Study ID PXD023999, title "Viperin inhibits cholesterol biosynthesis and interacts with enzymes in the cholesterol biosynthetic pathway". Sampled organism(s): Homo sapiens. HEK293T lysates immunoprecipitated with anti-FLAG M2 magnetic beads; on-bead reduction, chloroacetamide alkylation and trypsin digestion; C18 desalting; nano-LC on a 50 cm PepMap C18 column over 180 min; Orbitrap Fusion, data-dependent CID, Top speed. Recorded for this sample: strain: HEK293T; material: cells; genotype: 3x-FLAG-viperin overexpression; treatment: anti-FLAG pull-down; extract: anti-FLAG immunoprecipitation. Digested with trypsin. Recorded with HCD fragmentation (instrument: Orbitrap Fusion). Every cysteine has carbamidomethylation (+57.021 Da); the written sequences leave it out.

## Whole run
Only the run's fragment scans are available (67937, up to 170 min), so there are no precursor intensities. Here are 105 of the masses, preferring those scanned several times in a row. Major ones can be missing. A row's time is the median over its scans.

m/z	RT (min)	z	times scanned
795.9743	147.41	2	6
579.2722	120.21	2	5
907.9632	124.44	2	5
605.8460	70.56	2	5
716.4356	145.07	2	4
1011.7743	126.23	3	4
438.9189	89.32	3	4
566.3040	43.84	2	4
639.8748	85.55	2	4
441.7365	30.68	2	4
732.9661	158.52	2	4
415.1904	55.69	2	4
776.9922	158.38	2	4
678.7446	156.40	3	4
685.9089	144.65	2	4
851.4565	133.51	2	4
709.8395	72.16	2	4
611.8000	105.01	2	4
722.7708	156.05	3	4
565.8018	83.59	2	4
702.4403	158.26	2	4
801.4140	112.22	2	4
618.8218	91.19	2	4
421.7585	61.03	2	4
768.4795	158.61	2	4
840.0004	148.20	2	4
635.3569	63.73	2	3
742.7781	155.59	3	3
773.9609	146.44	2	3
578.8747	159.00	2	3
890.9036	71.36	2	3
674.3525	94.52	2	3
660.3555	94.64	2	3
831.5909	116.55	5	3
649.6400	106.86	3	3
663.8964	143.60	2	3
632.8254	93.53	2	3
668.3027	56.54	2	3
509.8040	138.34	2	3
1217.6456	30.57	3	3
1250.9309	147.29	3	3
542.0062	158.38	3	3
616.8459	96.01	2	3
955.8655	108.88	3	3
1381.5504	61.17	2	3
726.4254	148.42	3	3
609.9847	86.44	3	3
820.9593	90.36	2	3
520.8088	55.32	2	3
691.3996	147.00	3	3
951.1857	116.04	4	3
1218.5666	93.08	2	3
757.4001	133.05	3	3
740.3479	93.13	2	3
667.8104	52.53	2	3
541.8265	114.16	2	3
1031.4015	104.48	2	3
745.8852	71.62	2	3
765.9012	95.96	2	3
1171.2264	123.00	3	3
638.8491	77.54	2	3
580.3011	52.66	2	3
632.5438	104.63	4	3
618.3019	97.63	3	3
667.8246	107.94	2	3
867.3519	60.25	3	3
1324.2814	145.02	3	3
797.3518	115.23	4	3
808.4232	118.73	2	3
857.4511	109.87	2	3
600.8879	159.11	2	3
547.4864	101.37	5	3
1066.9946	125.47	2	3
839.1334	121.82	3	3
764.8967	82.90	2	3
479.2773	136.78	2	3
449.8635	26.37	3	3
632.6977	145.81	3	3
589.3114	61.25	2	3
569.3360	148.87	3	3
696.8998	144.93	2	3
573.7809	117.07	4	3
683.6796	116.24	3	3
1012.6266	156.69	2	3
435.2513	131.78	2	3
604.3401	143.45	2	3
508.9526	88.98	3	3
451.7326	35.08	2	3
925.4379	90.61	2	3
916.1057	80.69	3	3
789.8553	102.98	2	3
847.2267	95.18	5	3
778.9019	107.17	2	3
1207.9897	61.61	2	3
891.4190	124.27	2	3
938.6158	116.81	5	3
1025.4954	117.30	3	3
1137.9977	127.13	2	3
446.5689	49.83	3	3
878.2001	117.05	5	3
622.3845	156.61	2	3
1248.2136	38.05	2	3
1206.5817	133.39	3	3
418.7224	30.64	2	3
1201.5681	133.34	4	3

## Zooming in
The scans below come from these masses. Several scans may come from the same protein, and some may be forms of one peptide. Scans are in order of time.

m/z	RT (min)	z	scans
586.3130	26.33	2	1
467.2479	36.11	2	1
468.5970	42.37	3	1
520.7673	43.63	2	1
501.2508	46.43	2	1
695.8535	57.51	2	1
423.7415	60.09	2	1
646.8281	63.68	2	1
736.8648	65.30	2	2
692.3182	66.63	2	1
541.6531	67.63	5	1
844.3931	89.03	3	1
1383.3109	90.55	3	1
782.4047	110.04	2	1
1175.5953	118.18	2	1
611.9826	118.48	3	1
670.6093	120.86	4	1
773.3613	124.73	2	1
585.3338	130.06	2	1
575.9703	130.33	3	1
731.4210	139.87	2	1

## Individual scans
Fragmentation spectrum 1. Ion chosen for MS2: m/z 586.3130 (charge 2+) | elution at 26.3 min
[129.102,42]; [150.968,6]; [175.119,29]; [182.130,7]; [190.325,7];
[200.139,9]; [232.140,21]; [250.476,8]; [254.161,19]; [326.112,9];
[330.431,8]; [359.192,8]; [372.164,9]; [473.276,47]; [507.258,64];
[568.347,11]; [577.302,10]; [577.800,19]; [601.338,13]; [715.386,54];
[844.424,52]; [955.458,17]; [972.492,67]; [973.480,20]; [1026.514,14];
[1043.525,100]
Leading candidate: KAQENQQIGR, probability 99%
Source protein: Triacylglycerol hydrolase DDHD2 (DDHD2, O94830)
Fragment annotation:
| m/z | ion |
|---|---|
| 175.119 | y1 |
| 232.140 | y2 |
| 473.276 | y4 |
| 601.338 | y5 |
| 715.386 | y6 |
| 844.424 | y7 |
| 972.492 | y8 |
| 1043.525 | y9 |
| 200.139 | b2 |
| 955.458 | y8-NH3 |
| 1026.514 | y9-NH3 |
| 182.130 | b2-H2O |
| 577.302 | prec-H2O++ |
| 577.800 | prec-NH3++ |

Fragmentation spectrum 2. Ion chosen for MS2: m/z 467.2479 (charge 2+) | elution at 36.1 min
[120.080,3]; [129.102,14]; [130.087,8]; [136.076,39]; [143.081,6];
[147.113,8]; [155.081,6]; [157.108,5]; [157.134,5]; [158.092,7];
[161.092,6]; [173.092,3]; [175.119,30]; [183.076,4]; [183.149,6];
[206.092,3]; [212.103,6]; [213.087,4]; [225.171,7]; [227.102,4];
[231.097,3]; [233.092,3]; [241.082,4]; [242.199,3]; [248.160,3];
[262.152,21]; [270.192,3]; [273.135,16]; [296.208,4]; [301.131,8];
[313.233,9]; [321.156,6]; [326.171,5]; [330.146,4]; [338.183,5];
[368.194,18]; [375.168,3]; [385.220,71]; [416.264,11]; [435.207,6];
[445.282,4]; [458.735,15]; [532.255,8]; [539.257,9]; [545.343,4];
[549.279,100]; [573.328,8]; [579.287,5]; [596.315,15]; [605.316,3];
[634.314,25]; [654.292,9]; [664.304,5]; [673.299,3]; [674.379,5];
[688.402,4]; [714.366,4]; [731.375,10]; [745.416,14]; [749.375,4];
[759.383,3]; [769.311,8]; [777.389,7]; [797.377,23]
Leading candidate: RIDPNYR, probability 99%
Source protein: Triacylglycerol hydrolase DDHD2 (DDHD2, O94830)
Fragment annotation:
| m/z | ion |
|---|---|
| 175.119 | y1 |
| 338.183 | y2 |
| 549.279 | y4 |
| 664.304 | y5 |
| 777.389 | y6 |
| 270.192 | b2 |
| 385.220 | b3 |
| 596.315 | b5 |
| 759.383 | b6 |
| 157.108 | y1-H2O |
| 158.092 | y1-NH3 |
| 321.156 | y2-NH3 |
| 532.255 | y4-NH3 |
| 368.194 | b3-NH3 |
| 579.287 | b5-NH3 |
| 242.199 | a2 |
| 458.735 | prec-NH3++ |
| 212.103 | internal-PN |
| 213.087 | internal-DP |
| 326.171 | internal-IDP |
| 375.168 | internal-PNY |
| 136.076 | imm. Y |

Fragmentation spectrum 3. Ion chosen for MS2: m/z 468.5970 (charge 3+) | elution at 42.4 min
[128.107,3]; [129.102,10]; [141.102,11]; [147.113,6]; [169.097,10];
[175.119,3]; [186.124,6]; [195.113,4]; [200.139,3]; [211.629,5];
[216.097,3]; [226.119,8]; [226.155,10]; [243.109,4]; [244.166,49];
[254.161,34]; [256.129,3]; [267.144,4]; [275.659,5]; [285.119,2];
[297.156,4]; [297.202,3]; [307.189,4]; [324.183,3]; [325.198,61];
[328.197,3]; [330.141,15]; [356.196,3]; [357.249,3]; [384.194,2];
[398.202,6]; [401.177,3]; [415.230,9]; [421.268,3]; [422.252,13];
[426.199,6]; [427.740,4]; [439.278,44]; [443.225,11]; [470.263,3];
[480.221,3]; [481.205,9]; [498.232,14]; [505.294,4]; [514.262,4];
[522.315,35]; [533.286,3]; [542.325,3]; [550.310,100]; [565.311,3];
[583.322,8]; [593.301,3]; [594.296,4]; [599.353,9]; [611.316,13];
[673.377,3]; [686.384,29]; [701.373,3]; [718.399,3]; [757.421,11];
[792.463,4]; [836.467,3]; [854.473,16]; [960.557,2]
Leading candidate: RPAPQPASGANIPK, probability 99%
Source protein: Triacylglycerol hydrolase DDHD2 (DDHD2, O94830)
Fragment annotation:
| m/z | ion |
|---|---|
| 147.113 | y1 |
| 244.166 | y2 |
| 357.249 | y3 |
| 542.325 | y5 |
| 599.353 | y6 |
| 686.384 | y7 |
| 757.421 | y8 |
| 854.473 | y9 |
| 427.740 | y9++ |
| 254.161 | b2 |
| 325.198 | b3 |
| 422.252 | b4 |
| 211.629 | b4++ |
| 550.310 | b5 |
| 275.659 | b5++ |
| 324.183 | b6++ |
| 718.399 | b7 |
| 129.102 | y1-H2O |
| 226.155 | y2-H2O |
| 836.467 | y9-H2O |
| 307.189 | b3-H2O |
| 533.286 | b5-NH3 |
| 267.144 | b5-NH3++ |
| 701.373 | b7-NH3 |
| 297.202 | a3 |
| 522.315 | a5 |
| 141.102 | internal-PA-CO |
| 169.097 | internal-PA |
| 216.097 | internal-ASG |
| 226.119 | internal-PQ |
| 243.109 | internal-GAN |
| 256.129 | internal-PAS |
| 297.156 | internal-APQ |
| 330.141 | internal-SGAN |
| 356.196 | internal-GANI |
| 498.232 | internal-PASGAN |

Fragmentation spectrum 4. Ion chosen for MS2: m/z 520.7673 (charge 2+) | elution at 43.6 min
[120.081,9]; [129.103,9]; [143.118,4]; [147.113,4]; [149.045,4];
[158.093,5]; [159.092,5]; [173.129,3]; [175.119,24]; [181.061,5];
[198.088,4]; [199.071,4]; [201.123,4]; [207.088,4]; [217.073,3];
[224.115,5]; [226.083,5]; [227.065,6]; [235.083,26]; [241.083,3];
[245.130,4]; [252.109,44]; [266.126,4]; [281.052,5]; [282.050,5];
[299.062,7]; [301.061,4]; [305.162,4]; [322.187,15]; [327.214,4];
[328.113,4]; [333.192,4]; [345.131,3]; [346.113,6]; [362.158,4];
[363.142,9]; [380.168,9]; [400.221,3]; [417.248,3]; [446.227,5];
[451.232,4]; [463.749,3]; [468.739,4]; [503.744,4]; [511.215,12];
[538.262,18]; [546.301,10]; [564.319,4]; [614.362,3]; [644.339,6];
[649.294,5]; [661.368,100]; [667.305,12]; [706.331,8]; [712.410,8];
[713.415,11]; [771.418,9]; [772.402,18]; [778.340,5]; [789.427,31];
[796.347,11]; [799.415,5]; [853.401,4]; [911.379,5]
Leading candidate: NHQPFLER, probability 99%
Source protein: Probable ATP-dependent RNA helicase DDX5 (DDX5, P17844)
Fragment annotation:
| m/z | ion |
|---|---|
| 175.119 | y1 |
| 417.248 | y3 |
| 564.319 | y4 |
| 661.368 | y5 |
| 789.427 | y6 |
| 463.749 | y7++ |
| 252.109 | b2 |
| 380.168 | b3 |
| 158.093 | y1-NH3 |
| 400.221 | y3-NH3 |
| 546.301 | y4-H2O |
| 644.339 | y5-NH3 |
| 771.418 | y6-H2O |
| 772.402 | y6-NH3 |
| 235.083 | b2-NH3 |
| 362.158 | b3-H2O |
| 363.142 | b3-NH3 |
| 224.115 | a2 |
| 245.130 | internal-PF |
| 266.126 | internal-HQ |
| 120.081 | imm. F |

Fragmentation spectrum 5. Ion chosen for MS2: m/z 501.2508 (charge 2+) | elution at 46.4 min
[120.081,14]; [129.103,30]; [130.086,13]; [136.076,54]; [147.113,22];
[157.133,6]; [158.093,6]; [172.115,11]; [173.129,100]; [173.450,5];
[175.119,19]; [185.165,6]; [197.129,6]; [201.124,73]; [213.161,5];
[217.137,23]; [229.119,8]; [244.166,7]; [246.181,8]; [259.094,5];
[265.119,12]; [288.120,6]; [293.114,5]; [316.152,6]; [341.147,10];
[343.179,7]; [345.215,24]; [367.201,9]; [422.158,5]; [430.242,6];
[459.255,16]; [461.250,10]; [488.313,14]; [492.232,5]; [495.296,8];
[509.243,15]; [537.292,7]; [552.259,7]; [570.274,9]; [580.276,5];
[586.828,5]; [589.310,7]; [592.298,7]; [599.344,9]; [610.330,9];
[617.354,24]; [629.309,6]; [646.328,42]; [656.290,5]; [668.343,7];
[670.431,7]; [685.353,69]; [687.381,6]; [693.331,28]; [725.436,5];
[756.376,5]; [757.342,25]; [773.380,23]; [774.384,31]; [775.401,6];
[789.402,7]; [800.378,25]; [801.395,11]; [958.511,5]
Leading candidate: DIYDKYGK, probability 98%
Source protein: DnaJ homolog subfamily B member 6 (DNAJB6, O75190)
Fragment annotation:
| m/z | ion |
|---|---|
| 147.113 | y1 |
| 367.201 | y3 |
| 495.296 | y4 |
| 610.330 | y5 |
| 773.380 | y6 |
| 229.119 | b2 |
| 129.103 | y1-H2O |
| 130.086 | y1-NH3 |
| 592.298 | y5-H2O |
| 201.124 | a2 |
| 136.076 | imm. Y |

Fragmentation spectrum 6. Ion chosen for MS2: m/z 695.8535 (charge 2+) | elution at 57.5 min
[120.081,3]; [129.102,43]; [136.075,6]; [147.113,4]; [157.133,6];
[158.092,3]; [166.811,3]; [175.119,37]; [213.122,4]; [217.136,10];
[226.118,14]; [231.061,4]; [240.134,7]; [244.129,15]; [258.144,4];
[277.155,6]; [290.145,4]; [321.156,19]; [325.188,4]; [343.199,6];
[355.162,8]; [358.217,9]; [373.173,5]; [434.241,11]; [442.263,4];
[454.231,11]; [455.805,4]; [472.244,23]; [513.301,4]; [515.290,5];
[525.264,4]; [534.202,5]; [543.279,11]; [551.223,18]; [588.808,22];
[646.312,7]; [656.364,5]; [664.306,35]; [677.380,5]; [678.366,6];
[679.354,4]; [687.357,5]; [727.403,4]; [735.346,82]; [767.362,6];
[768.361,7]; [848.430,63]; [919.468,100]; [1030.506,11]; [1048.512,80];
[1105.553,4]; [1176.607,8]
Leading candidate: VDKEALALCTDR, probability 99%
Source protein: Triacylglycerol hydrolase DDHD2 (DDHD2, O94830)
Fragment annotation:
| m/z | ion |
|---|---|
| 175.119 | y1 |
| 290.145 | y2 |
| 551.223 | y4 |
| 664.306 | y5 |
| 735.346 | y6 |
| 848.430 | y7 |
| 919.468 | y8 |
| 1048.512 | y9 |
| 1176.607 | y10 |
| 588.808 | y10++ |
| 646.312 | y11++ |
| 343.199 | b3 |
| 472.244 | b4 |
| 543.279 | b5 |
| 656.364 | b6 |
| 727.403 | b7 |
| 158.092 | y1-NH3 |
| 534.202 | y4-NH3 |
| 1030.506 | y9-H2O |
| 325.188 | b3-H2O |
| 454.231 | b4-H2O |
| 525.264 | b5-H2O |
| 240.134 | internal-KE-H2O |
| 244.129 | internal-DK |
| 258.144 | internal-KE |
| 355.162 | internal-DKE-H2O |
| 373.173 | internal-DKE |

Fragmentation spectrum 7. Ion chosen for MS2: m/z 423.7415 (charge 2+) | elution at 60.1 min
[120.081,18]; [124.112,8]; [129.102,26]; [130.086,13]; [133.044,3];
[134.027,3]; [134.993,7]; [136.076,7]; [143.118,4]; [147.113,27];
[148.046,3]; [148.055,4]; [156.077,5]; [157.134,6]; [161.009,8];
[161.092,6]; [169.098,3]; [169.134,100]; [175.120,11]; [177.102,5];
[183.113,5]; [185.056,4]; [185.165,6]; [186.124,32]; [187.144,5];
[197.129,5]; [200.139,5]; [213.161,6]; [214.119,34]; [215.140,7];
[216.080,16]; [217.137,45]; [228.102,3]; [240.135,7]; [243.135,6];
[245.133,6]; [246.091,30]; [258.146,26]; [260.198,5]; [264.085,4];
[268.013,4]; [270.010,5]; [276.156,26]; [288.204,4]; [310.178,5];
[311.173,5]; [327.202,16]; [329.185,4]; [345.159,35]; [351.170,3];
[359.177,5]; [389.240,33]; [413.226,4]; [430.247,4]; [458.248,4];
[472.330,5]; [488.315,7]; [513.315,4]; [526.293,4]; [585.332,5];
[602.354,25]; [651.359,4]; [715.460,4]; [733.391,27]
Leading candidate: LMNVIEK, probability 99%
Source protein: Replication factor C subunit 2 (RFC2, P35250)
Fragment annotation:
| m/z | ion |
|---|---|
| 147.113 | y1 |
| 276.156 | y2 |
| 389.240 | y3 |
| 488.315 | y4 |
| 602.354 | y5 |
| 733.391 | y6 |
| 245.133 | b2 |
| 359.177 | b3 |
| 458.248 | b4 |
| 129.102 | y1-H2O |
| 130.086 | y1-NH3 |
| 258.146 | y2-H2O |
| 585.332 | y5-NH3 |
| 217.137 | a2 |
| 430.247 | a4 |
| 327.202 | internal-NVI |
| 345.159 | internal-MNV |

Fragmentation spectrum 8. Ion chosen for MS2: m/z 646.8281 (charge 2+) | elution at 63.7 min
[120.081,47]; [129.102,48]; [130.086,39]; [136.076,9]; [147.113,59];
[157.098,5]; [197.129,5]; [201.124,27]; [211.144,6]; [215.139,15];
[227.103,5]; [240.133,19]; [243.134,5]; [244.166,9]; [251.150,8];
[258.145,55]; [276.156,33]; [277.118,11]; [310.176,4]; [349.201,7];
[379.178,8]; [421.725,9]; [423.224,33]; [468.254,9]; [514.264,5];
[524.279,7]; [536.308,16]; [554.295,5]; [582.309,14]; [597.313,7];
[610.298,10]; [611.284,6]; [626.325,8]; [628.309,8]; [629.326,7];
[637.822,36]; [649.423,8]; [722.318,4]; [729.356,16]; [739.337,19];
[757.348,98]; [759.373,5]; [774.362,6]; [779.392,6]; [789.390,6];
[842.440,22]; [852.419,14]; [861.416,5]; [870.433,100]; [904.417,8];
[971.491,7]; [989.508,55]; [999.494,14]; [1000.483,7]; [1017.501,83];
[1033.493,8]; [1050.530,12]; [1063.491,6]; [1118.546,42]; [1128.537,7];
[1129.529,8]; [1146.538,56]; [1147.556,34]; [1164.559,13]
Leading candidate: ELDRNELFEK, probability 99%
Source protein: Dynamin-like GTPase OPA1, mitochondrial (OPA1, O60313)
Fragment annotation:
| m/z | ion |
|---|---|
| 147.113 | y1 |
| 276.156 | y2 |
| 423.224 | y3 |
| 536.308 | y4 |
| 779.392 | y6 |
| 468.254 | y7++ |
| 1050.530 | y8 |
| 582.309 | y9++ |
| 243.134 | b2 |
| 514.264 | b4 |
| 628.309 | b5 |
| 757.348 | b6 |
| 379.178 | b6++ |
| 870.433 | b7 |
| 1017.501 | b8 |
| 1146.538 | b9 |
| 129.102 | y1-H2O |
| 130.086 | y1-NH3 |
| 258.145 | y2-H2O |
| 1033.493 | y8-NH3 |
| 610.298 | b5-H2O |
| 611.284 | b5-NH3 |
| 739.337 | b6-H2O |
| 852.419 | b7-H2O |
| 999.494 | b8-H2O |
| 1000.483 | b8-NH3 |
| 1128.537 | b9-H2O |
| 215.139 | a2 |
| 729.356 | a6 |
| 842.440 | a7 |
| 989.508 | a8 |
| 1118.546 | a9 |
| 637.822 | prec-H2O++ |
| 277.118 | internal-FE |
| 120.081 | imm. F |

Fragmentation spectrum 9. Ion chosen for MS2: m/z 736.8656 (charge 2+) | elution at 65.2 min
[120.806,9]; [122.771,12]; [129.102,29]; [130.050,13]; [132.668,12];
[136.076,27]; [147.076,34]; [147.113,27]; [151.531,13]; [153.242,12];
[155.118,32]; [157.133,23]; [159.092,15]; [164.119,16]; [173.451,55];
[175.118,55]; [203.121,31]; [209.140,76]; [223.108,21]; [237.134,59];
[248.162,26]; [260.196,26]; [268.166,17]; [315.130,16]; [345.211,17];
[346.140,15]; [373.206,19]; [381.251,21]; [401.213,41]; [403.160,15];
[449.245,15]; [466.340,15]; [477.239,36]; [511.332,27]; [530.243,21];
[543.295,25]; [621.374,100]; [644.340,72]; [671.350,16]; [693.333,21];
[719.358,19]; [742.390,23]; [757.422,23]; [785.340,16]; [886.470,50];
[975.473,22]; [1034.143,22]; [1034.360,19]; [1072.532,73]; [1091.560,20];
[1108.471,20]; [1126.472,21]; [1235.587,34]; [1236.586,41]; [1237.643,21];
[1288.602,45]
Leading candidate: ALSEGEEITAAPER, probability 99%
Source protein: Cilia- and flagella-associated protein 410 (CFAP410, O43822)
Fragment annotation:
| m/z | ion |
|---|---|
| 175.118 | y1 |
| 401.213 | y3 |
| 543.295 | y5 |
| 644.340 | y6 |
| 757.422 | y7 |
| 886.470 | y8 |
| 1288.602 | y12 |
| 1072.532 | b11 |
| 157.133 | a2 |

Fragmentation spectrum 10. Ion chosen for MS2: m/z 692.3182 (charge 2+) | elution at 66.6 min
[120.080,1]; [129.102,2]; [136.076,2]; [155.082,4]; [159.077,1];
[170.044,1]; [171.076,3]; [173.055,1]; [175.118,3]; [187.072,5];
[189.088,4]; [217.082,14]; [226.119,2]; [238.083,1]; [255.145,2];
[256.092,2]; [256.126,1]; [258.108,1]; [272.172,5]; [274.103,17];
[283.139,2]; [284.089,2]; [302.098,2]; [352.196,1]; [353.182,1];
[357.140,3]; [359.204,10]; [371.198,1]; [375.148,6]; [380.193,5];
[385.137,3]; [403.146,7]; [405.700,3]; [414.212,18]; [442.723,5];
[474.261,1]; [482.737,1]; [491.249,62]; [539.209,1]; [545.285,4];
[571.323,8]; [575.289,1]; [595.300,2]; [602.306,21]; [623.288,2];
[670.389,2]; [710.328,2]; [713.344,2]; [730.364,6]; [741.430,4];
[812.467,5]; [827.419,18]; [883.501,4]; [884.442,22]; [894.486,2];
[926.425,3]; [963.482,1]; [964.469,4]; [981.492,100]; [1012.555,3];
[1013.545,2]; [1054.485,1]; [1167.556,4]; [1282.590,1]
Leading candidate: TDGEPGPQGWSPR, probability 99%
Source protein: dCTP pyrophosphatase 1 (DCTPP1, Q9H773)
Fragment annotation:
| m/z | ion |
|---|---|
| 175.118 | y1 |
| 272.172 | y2 |
| 359.204 | y3 |
| 545.285 | y4 |
| 602.306 | y5 |
| 730.364 | y6 |
| 827.419 | y7 |
| 414.212 | y7++ |
| 884.442 | y8 |
| 442.723 | y8++ |
| 981.492 | y9 |
| 491.249 | y9++ |
| 1167.556 | y11 |
| 1282.590 | y12 |
| 217.082 | b2 |
| 274.103 | b3 |
| 403.146 | b4 |
| 255.145 | y2-NH3 |
| 713.344 | y6-NH3 |
| 405.700 | y7-NH3++ |
| 963.482 | y9-H2O |
| 964.469 | y9-NH3 |
| 482.737 | y9-NH3++ |
| 256.092 | b3-H2O |
| 385.137 | b4-H2O |
| 539.209 | b6-H2O |
| 189.088 | a2 |
| 155.082 | internal-PG |
| 159.077 | internal-GE-CO |
| 173.055 | internal-DG |
| 187.072 | internal-GE |
| 226.119 | internal-PQ |
| 283.139 | internal-GPQ |
| 284.089 | internal-DGE-H2O |
| 302.098 | internal-DGE |
| 380.193 | internal-PGPQ |

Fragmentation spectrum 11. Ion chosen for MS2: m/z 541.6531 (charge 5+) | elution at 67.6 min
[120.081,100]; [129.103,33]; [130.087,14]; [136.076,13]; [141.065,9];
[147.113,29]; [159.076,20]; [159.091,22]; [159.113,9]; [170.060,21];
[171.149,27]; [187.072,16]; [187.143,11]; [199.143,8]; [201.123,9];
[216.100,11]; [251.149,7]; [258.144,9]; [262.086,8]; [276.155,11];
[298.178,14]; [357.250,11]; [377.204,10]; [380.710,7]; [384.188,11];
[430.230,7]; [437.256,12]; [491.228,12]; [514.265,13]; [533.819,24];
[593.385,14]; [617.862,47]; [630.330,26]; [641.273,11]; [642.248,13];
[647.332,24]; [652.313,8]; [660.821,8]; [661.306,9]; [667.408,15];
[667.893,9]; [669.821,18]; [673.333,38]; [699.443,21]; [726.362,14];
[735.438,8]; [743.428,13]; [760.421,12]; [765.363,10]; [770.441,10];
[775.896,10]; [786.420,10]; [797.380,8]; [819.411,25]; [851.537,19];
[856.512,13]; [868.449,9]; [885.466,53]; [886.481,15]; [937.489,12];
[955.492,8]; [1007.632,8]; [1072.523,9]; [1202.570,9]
Leading candidate: WEAGNTFTCSVLHEGLHNHHTEK, probability 90%
Fragment annotation:
| m/z | ion |
|---|---|
| 147.113 | y1 |
| 276.155 | y2 |
| 377.204 | y3 |
| 514.265 | y4 |
| 765.363 | y6 |
| 1072.523 | y9 |
| 669.821 | y11++ |
| 726.362 | y12++ |
| 775.896 | y13++ |
| 819.411 | y14++ |
| 129.103 | y1-H2O |
| 130.087 | y1-NH3 |
| 258.144 | y2-H2O |
| 660.821 | y11-H2O++ |
| 661.306 | y11-NH3++ |
| 641.273 | b6-H2O |
| 642.248 | b6-NH3 |
| 120.081 | imm. F |
| 159.091 | imm. W |

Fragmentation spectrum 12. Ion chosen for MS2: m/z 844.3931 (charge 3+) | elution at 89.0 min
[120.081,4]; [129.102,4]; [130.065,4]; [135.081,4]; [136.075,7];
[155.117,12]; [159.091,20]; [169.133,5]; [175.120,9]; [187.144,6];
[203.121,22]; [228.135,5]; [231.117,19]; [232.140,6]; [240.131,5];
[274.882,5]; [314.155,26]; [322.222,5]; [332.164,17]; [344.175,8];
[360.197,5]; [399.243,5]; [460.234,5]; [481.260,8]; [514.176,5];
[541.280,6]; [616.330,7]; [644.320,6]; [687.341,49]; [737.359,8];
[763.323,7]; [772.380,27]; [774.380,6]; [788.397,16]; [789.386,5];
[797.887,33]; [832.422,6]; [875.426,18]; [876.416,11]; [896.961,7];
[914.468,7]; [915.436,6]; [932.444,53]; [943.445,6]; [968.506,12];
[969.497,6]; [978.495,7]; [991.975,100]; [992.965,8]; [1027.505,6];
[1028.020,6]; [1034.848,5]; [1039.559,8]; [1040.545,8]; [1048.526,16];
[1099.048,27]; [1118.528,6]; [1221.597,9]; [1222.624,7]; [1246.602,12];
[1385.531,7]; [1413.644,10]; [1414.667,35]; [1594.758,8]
Leading candidate: LMVHYQPVAGSDDWGSTPTEQGR, probability 99%
Source protein: Triacylglycerol hydrolase DDHD2 (DDHD2, O94830)
Fragment annotation:
| m/z | ion |
|---|---|
| 175.120 | y1 |
| 232.140 | y2 |
| 360.197 | y3 |
| 687.341 | y6 |
| 344.175 | y6++ |
| 788.397 | y7 |
| 875.426 | y8 |
| 932.444 | y9 |
| 1118.528 | y10 |
| 481.260 | b4 |
| 644.320 | b5 |
| 772.380 | b6 |
| 968.506 | b8 |
| 1039.559 | b9 |
| 1413.644 | b13 |
| 616.330 | a5 |
| 228.135 | internal-VAG |
| 136.075 | imm. Y |
| 159.091 | imm. W |

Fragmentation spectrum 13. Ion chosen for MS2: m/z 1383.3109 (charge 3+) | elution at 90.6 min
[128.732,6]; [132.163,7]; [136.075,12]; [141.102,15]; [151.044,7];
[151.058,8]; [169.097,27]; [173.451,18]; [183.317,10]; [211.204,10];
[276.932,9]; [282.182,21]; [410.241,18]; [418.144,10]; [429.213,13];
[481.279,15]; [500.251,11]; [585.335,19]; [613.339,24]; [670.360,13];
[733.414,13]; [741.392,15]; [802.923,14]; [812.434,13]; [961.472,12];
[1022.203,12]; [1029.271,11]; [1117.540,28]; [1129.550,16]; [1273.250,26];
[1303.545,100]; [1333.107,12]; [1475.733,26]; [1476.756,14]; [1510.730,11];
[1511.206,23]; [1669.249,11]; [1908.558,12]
Leading candidate: APYPALQASETPEETEAEPESTSEKPSDVNTEETSVAVK, probability 90%
Source protein: Triacylglycerol hydrolase DDHD2 (DDHD2, O94830)
Fragment annotation:
| m/z | ion |
|---|---|
| 733.414 | y7 |
| 1475.733 | y14 |
| 1117.540 | y21++ |
| 169.097 | b2 |
| 429.213 | b4 |
| 500.251 | b5 |
| 613.339 | b6 |
| 741.392 | b7 |
| 812.434 | b8 |
| 1129.550 | b11 |
| 141.102 | a2 |
| 282.182 | internal-PAL |
| 410.241 | internal-PALQ |
| 481.279 | internal-PALQA |
| 670.360 | internal-PYPALQ |
| 136.075 | imm. Y |

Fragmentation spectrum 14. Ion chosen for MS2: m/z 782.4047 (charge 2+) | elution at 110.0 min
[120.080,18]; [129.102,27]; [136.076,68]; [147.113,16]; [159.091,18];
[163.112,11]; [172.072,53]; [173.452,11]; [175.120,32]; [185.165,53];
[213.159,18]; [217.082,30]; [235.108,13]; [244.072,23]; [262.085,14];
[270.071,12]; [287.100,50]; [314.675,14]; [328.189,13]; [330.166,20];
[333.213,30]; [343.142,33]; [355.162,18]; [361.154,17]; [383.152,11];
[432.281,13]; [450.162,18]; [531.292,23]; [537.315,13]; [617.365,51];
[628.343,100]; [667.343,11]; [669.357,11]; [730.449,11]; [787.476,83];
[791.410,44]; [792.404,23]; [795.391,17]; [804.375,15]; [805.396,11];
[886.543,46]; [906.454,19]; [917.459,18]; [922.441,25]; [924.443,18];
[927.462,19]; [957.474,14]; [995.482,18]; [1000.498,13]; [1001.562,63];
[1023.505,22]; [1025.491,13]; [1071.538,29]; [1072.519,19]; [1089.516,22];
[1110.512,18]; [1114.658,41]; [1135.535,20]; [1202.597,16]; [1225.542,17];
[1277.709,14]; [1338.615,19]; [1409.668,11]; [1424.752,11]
Leading candidate: NGDYLDVGIGQVSVK, probability 99%
Source protein: Triacylglycerol hydrolase DDHD2 (DDHD2, O94830)
Fragment annotation:
| m/z | ion |
|---|---|
| 147.113 | y1 |
| 333.213 | y3 |
| 432.281 | y4 |
| 617.365 | y6 |
| 730.449 | y7 |
| 886.543 | y9 |
| 1001.562 | y10 |
| 1277.709 | y12 |
| 172.072 | b2 |
| 287.100 | b3 |
| 450.162 | b4 |
| 129.102 | y1-H2O |
| 270.071 | b3-NH3 |
| 136.076 | imm. Y |
Likely also present: VIDFDENTALDDAEEESFRK, charge 3, m/z 781.69; its peaks: b2 213.159, b3 328.189, y4 537.315, y7 924.443, y8 995.482, y9 1110.512, y11 1338.615

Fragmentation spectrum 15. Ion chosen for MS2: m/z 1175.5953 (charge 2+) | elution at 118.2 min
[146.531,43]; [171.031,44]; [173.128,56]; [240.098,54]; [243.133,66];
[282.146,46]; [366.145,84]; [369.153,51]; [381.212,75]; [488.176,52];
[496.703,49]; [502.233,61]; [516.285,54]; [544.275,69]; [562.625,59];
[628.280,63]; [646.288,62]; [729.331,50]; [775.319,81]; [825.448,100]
Leading candidate: unknown

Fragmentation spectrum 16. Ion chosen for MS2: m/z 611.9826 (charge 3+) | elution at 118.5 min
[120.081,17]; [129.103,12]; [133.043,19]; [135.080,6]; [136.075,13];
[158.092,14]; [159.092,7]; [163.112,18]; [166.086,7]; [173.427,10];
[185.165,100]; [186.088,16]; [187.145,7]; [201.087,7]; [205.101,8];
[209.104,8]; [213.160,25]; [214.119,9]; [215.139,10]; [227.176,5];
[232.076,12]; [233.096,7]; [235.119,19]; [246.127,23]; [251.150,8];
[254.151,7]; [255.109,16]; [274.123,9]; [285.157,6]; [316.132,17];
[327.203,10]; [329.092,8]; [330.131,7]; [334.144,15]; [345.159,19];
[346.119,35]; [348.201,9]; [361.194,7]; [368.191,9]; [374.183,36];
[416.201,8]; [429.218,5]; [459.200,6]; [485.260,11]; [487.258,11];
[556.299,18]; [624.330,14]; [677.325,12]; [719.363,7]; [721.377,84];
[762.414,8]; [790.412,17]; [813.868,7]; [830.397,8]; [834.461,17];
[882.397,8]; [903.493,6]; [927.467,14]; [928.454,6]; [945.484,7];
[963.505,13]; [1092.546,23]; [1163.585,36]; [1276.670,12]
Leading candidate: LVNACLAEELPHIHAF, probability 99%
Source protein: BolA-like protein 2 (BOLA2, Q9H3K6)
Fragment annotation:
| m/z | ion |
|---|---|
| 166.086 | y1 |
| 374.183 | y3 |
| 624.330 | y5 |
| 721.377 | y6 |
| 361.194 | y6++ |
| 834.461 | y7 |
| 963.505 | y8 |
| 1092.546 | y9 |
| 1163.585 | y10 |
| 1276.670 | y11 |
| 213.160 | b2 |
| 327.203 | b3 |
| 790.412 | b14-H2O++ |
| 185.165 | a2 |
| 158.092 | internal-NA-CO |
| 186.088 | internal-NA |
| 201.087 | internal-AE |
| 209.104 | internal-HA |
| 214.119 | internal-VN |
| 232.076 | internal-AC |
| 235.119 | internal-PH |
| 246.127 | internal-CL-CO |
| 251.150 | internal-HI |
| 274.123 | internal-CL |
| 285.157 | internal-VNA |
| 330.131 | internal-AEE |
| 345.159 | internal-ACL |
| 346.119 | internal-NAC |
| 348.201 | internal-LPH |
| 459.200 | internal-NACL |
| 485.260 | internal-PHIH |
| 556.299 | internal-PHIHA |
| 120.081 | imm. F |
| 133.043 | imm. C(cam) |

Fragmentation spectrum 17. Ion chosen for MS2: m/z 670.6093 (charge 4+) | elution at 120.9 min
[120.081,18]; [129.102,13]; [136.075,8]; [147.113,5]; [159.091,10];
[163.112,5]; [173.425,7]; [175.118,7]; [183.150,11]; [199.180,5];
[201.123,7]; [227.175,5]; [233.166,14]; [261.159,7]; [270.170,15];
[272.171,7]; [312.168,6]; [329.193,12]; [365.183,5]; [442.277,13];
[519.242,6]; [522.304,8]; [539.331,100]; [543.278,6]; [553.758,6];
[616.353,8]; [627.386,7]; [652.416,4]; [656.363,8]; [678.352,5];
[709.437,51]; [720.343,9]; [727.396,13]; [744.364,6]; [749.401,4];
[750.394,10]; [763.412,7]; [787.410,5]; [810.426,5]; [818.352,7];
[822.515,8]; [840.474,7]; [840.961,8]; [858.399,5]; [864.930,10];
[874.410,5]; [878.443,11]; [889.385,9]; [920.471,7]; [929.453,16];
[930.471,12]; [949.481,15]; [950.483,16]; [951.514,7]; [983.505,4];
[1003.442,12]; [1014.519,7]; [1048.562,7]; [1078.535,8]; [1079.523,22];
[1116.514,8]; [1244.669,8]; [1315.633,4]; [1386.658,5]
Compared with scan 6, the neutral mass is about 1288.72 Da heavier. Recurring here: that scan's b5, b6, b7 and y1.
Leading candidate: VDKEALALCTDRDLQEIGIPLGPR, probability 99%
Source protein: Triacylglycerol hydrolase DDHD2 (DDHD2, O94830)
Fragment annotation:
| m/z | ion |
|---|---|
| 175.118 | y1 |
| 272.171 | y2 |
| 329.193 | y3 |
| 442.277 | y4 |
| 539.331 | y5 |
| 270.170 | y5++ |
| 652.416 | y6 |
| 709.437 | y7 |
| 822.515 | y8 |
| 920.471 | y16++ |
| 543.278 | b5 |
| 656.363 | b6 |
| 727.396 | b7 |
| 840.474 | b8 |
| 744.364 | b13++ |
| 864.930 | b15++ |
| 929.453 | b16++ |
| 1014.519 | b18++ |
| 312.168 | y3-NH3 |
| 522.304 | y5-NH3 |

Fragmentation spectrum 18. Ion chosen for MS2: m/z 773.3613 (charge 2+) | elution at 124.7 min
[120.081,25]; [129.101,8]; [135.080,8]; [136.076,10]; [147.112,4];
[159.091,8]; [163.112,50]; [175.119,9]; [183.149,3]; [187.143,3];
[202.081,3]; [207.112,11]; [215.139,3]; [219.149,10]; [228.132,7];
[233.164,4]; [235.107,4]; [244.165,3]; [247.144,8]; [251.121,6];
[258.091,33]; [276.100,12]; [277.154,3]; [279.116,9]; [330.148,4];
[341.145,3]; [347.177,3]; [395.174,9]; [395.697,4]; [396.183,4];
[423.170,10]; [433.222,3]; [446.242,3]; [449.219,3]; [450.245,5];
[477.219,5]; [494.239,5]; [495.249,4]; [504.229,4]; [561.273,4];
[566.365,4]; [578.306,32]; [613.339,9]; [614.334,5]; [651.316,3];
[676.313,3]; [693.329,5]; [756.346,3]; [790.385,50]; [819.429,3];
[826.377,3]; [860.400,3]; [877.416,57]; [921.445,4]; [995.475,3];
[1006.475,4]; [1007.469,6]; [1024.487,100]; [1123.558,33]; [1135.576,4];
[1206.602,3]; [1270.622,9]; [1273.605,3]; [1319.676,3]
Leading candidate: GSMFVFSPDQFQR, probability 99%
Source protein: Protein-L-histidine N-pros-methyltransferase (METTL9, Q9H1A3)
Fragment annotation:
| m/z | ion |
|---|---|
| 175.119 | y1 |
| 450.245 | y3 |
| 578.306 | y4 |
| 693.329 | y5 |
| 790.385 | y6 |
| 395.697 | y6++ |
| 877.416 | y7 |
| 1024.487 | y8 |
| 1123.558 | y9 |
| 1270.622 | y10 |
| 276.100 | b3 |
| 423.170 | b4 |
| 756.346 | b7 |
| 433.222 | y3-NH3 |
| 561.273 | y4-NH3 |
| 676.313 | y5-NH3 |
| 1006.475 | y8-H2O |
| 258.091 | b3-H2O |
| 504.229 | b5-H2O |
| 395.174 | a4 |
| 207.112 | internal-FS-CO |
| 219.149 | internal-FV-CO |
| 235.107 | internal-FS |
| 247.144 | internal-FV |
| 251.121 | internal-MF-CO |
| 279.116 | internal-MF |
| 341.145 | internal-PDQ |
| 120.081 | imm. F |

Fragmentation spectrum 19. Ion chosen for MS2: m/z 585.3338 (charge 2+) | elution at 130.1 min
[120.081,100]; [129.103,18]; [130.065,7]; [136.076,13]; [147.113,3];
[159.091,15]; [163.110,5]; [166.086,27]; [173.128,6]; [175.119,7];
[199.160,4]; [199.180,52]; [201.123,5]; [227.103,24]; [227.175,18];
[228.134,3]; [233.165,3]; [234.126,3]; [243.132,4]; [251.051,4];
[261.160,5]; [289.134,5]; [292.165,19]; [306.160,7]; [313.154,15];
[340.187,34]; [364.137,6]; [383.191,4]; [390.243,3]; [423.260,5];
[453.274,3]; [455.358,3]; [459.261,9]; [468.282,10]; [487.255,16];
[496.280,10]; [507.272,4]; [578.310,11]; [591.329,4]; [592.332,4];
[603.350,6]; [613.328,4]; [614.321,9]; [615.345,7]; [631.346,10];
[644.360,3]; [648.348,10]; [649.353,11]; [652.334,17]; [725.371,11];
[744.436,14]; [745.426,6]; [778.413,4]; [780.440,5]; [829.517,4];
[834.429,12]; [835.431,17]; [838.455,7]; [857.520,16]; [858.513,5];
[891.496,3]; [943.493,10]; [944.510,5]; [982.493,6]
Leading candidate: LIYKPEIFF, probability 99%
Source protein: Triacylglycerol hydrolase DDHD2 (DDHD2, O94830)
Fragment annotation:
| m/z | ion |
|---|---|
| 166.086 | y1 |
| 313.154 | y2 |
| 652.334 | y5 |
| 780.440 | y6 |
| 943.493 | y7 |
| 227.175 | b2 |
| 390.243 | b3 |
| 744.436 | b6 |
| 857.520 | b7 |
| 199.180 | a2 |
| 829.517 | a7 |
| 227.103 | internal-PE |
| 233.165 | internal-IF-CO |
| 243.132 | internal-EI |
| 261.160 | internal-IF |
| 292.165 | internal-YK |
| 340.187 | internal-PEI |
| 468.282 | internal-KPEI |
| 487.255 | internal-PEIF |
| 120.081 | imm. F |
| 136.076 | imm. Y |

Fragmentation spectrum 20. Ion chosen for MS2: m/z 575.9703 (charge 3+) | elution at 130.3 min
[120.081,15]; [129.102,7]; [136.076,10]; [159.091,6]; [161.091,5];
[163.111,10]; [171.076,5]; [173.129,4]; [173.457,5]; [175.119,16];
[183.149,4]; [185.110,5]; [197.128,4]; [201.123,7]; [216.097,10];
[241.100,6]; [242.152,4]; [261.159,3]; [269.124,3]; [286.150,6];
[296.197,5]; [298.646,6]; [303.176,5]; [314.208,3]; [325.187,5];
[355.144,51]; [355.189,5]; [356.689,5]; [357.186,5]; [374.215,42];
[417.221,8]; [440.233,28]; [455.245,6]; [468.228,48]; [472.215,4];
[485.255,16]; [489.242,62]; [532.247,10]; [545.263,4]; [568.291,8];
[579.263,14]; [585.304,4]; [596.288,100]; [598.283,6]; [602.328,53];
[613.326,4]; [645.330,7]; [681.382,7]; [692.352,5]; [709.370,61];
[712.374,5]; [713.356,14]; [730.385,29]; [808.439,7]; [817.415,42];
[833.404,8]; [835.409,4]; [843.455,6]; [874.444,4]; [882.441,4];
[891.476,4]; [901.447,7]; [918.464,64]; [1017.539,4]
Leading candidate: EEVLPINVGMLNGGQR, probability 90%
Source protein: Triacylglycerol hydrolase DDHD2 (DDHD2, O94830)
Fragment annotation:
| m/z | ion |
|---|---|
| 175.119 | y1 |
| 303.176 | y2 |
| 417.221 | y4 |
| 568.291 | b5 |
| 681.382 | b6 |
| 286.150 | y2-NH3 |

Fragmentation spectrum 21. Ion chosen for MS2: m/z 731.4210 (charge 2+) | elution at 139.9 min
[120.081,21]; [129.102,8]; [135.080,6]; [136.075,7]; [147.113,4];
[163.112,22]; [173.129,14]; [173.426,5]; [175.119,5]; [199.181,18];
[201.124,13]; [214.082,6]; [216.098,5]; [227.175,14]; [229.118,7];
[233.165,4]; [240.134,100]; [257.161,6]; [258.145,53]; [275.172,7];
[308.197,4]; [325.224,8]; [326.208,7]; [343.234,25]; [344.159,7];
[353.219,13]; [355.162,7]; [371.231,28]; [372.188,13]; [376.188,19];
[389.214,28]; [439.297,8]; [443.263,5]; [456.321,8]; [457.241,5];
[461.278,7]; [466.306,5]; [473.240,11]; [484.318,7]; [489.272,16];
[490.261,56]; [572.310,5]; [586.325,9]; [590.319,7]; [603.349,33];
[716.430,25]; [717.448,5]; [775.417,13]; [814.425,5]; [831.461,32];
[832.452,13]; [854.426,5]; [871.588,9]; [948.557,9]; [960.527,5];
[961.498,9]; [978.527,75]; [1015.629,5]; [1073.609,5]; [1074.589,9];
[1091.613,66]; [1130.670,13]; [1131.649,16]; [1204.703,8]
Leading candidate: GSLILFDILTNQK, probability 99%
Source protein: Triacylglycerol hydrolase DDHD2 (DDHD2, O94830)
Fragment annotation:
| m/z | ion |
|---|---|
| 147.113 | y1 |
| 275.172 | y2 |
| 389.214 | y3 |
| 490.261 | y4 |
| 603.349 | y5 |
| 716.430 | y6 |
| 831.461 | y7 |
| 978.527 | y8 |
| 1091.613 | y9 |
| 1204.703 | y10 |
| 258.145 | b3 |
| 371.231 | b4 |
| 484.318 | b5 |
| 129.102 | y1-H2O |
| 257.161 | y2-H2O |
| 372.188 | y3-NH3 |
| 473.240 | y4-NH3 |
| 586.325 | y5-NH3 |
| 814.425 | y7-NH3 |
| 960.527 | y8-H2O |
| 961.498 | y8-NH3 |
| 1074.589 | y9-NH3 |
| 240.134 | b3-H2O |
| 353.219 | b4-H2O |
| 466.306 | b5-H2O |
| 343.234 | a4 |
| 456.321 | a5 |
| 173.129 | internal-SL-CO |
| 199.181 | internal-LI-CO |
| 201.124 | internal-SL |
| 216.098 | internal-TN |
| 227.175 | internal-LI |
| 229.118 | internal-DI |
| 344.159 | internal-TNQ |
| 376.188 | internal-LFD |
| 457.241 | internal-LTNQ |
| 489.272 | internal-ILFD |
| 120.081 | imm. F |

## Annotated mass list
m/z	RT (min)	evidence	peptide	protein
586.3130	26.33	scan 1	KAQENQQIGR	DDHD2
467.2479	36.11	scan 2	RIDPNYR	DDHD2
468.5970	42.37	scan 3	RPAPQPASGANIPK	DDHD2
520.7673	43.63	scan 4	NHQPFLER	DDX5
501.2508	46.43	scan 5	DIYDKYGK	DNAJB6
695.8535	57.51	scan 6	VDKEALALCTDR	DDHD2
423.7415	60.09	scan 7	LMNVIEK	RFC2
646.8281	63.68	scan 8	ELDRNELFEK	OPA1
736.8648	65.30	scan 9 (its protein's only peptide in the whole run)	ALSEGEEITAAPER	CFAP410 (rests on one peptide)
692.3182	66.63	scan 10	TDGEPGPQGWSPR	DCTPP1
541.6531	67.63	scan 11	WEAGNTFTCSVLHEGLHNHHTEK	-
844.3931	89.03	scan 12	LMVHYQPVAGSDDWGSTPTEQGR	DDHD2
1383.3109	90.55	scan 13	APYPALQASETPEETEAEPESTSEKPSDVNTEETSVAVK	DDHD2
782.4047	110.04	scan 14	NGDYLDVGIGQVSVK	DDHD2
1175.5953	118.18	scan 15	unknown	-
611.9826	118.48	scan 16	LVNACLAEELPHIHAF	BOLA2
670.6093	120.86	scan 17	VDKEALALCTDRDLQEIGIPLGPR	DDHD2
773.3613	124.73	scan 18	GSMFVFSPDQFQR	METTL9
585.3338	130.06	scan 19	LIYKPEIFF	DDHD2
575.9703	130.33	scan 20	EEVLPINVGMLNGGQR	DDHD2
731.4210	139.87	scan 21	GSLILFDILTNQK	DDHD2

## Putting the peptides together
- Scans 1, 2, 3, 6, 12, 13, 14, 17, 19, 20 and 21: 11 peptides of Triacylglycerol hydrolase DDHD2 (DDHD2, O94830). These scans cover residues 168-190, 255-264, 353-365, 411-434, 452-465, 477-491, 495-503, 520-526 and 604-658 of its 711 residues.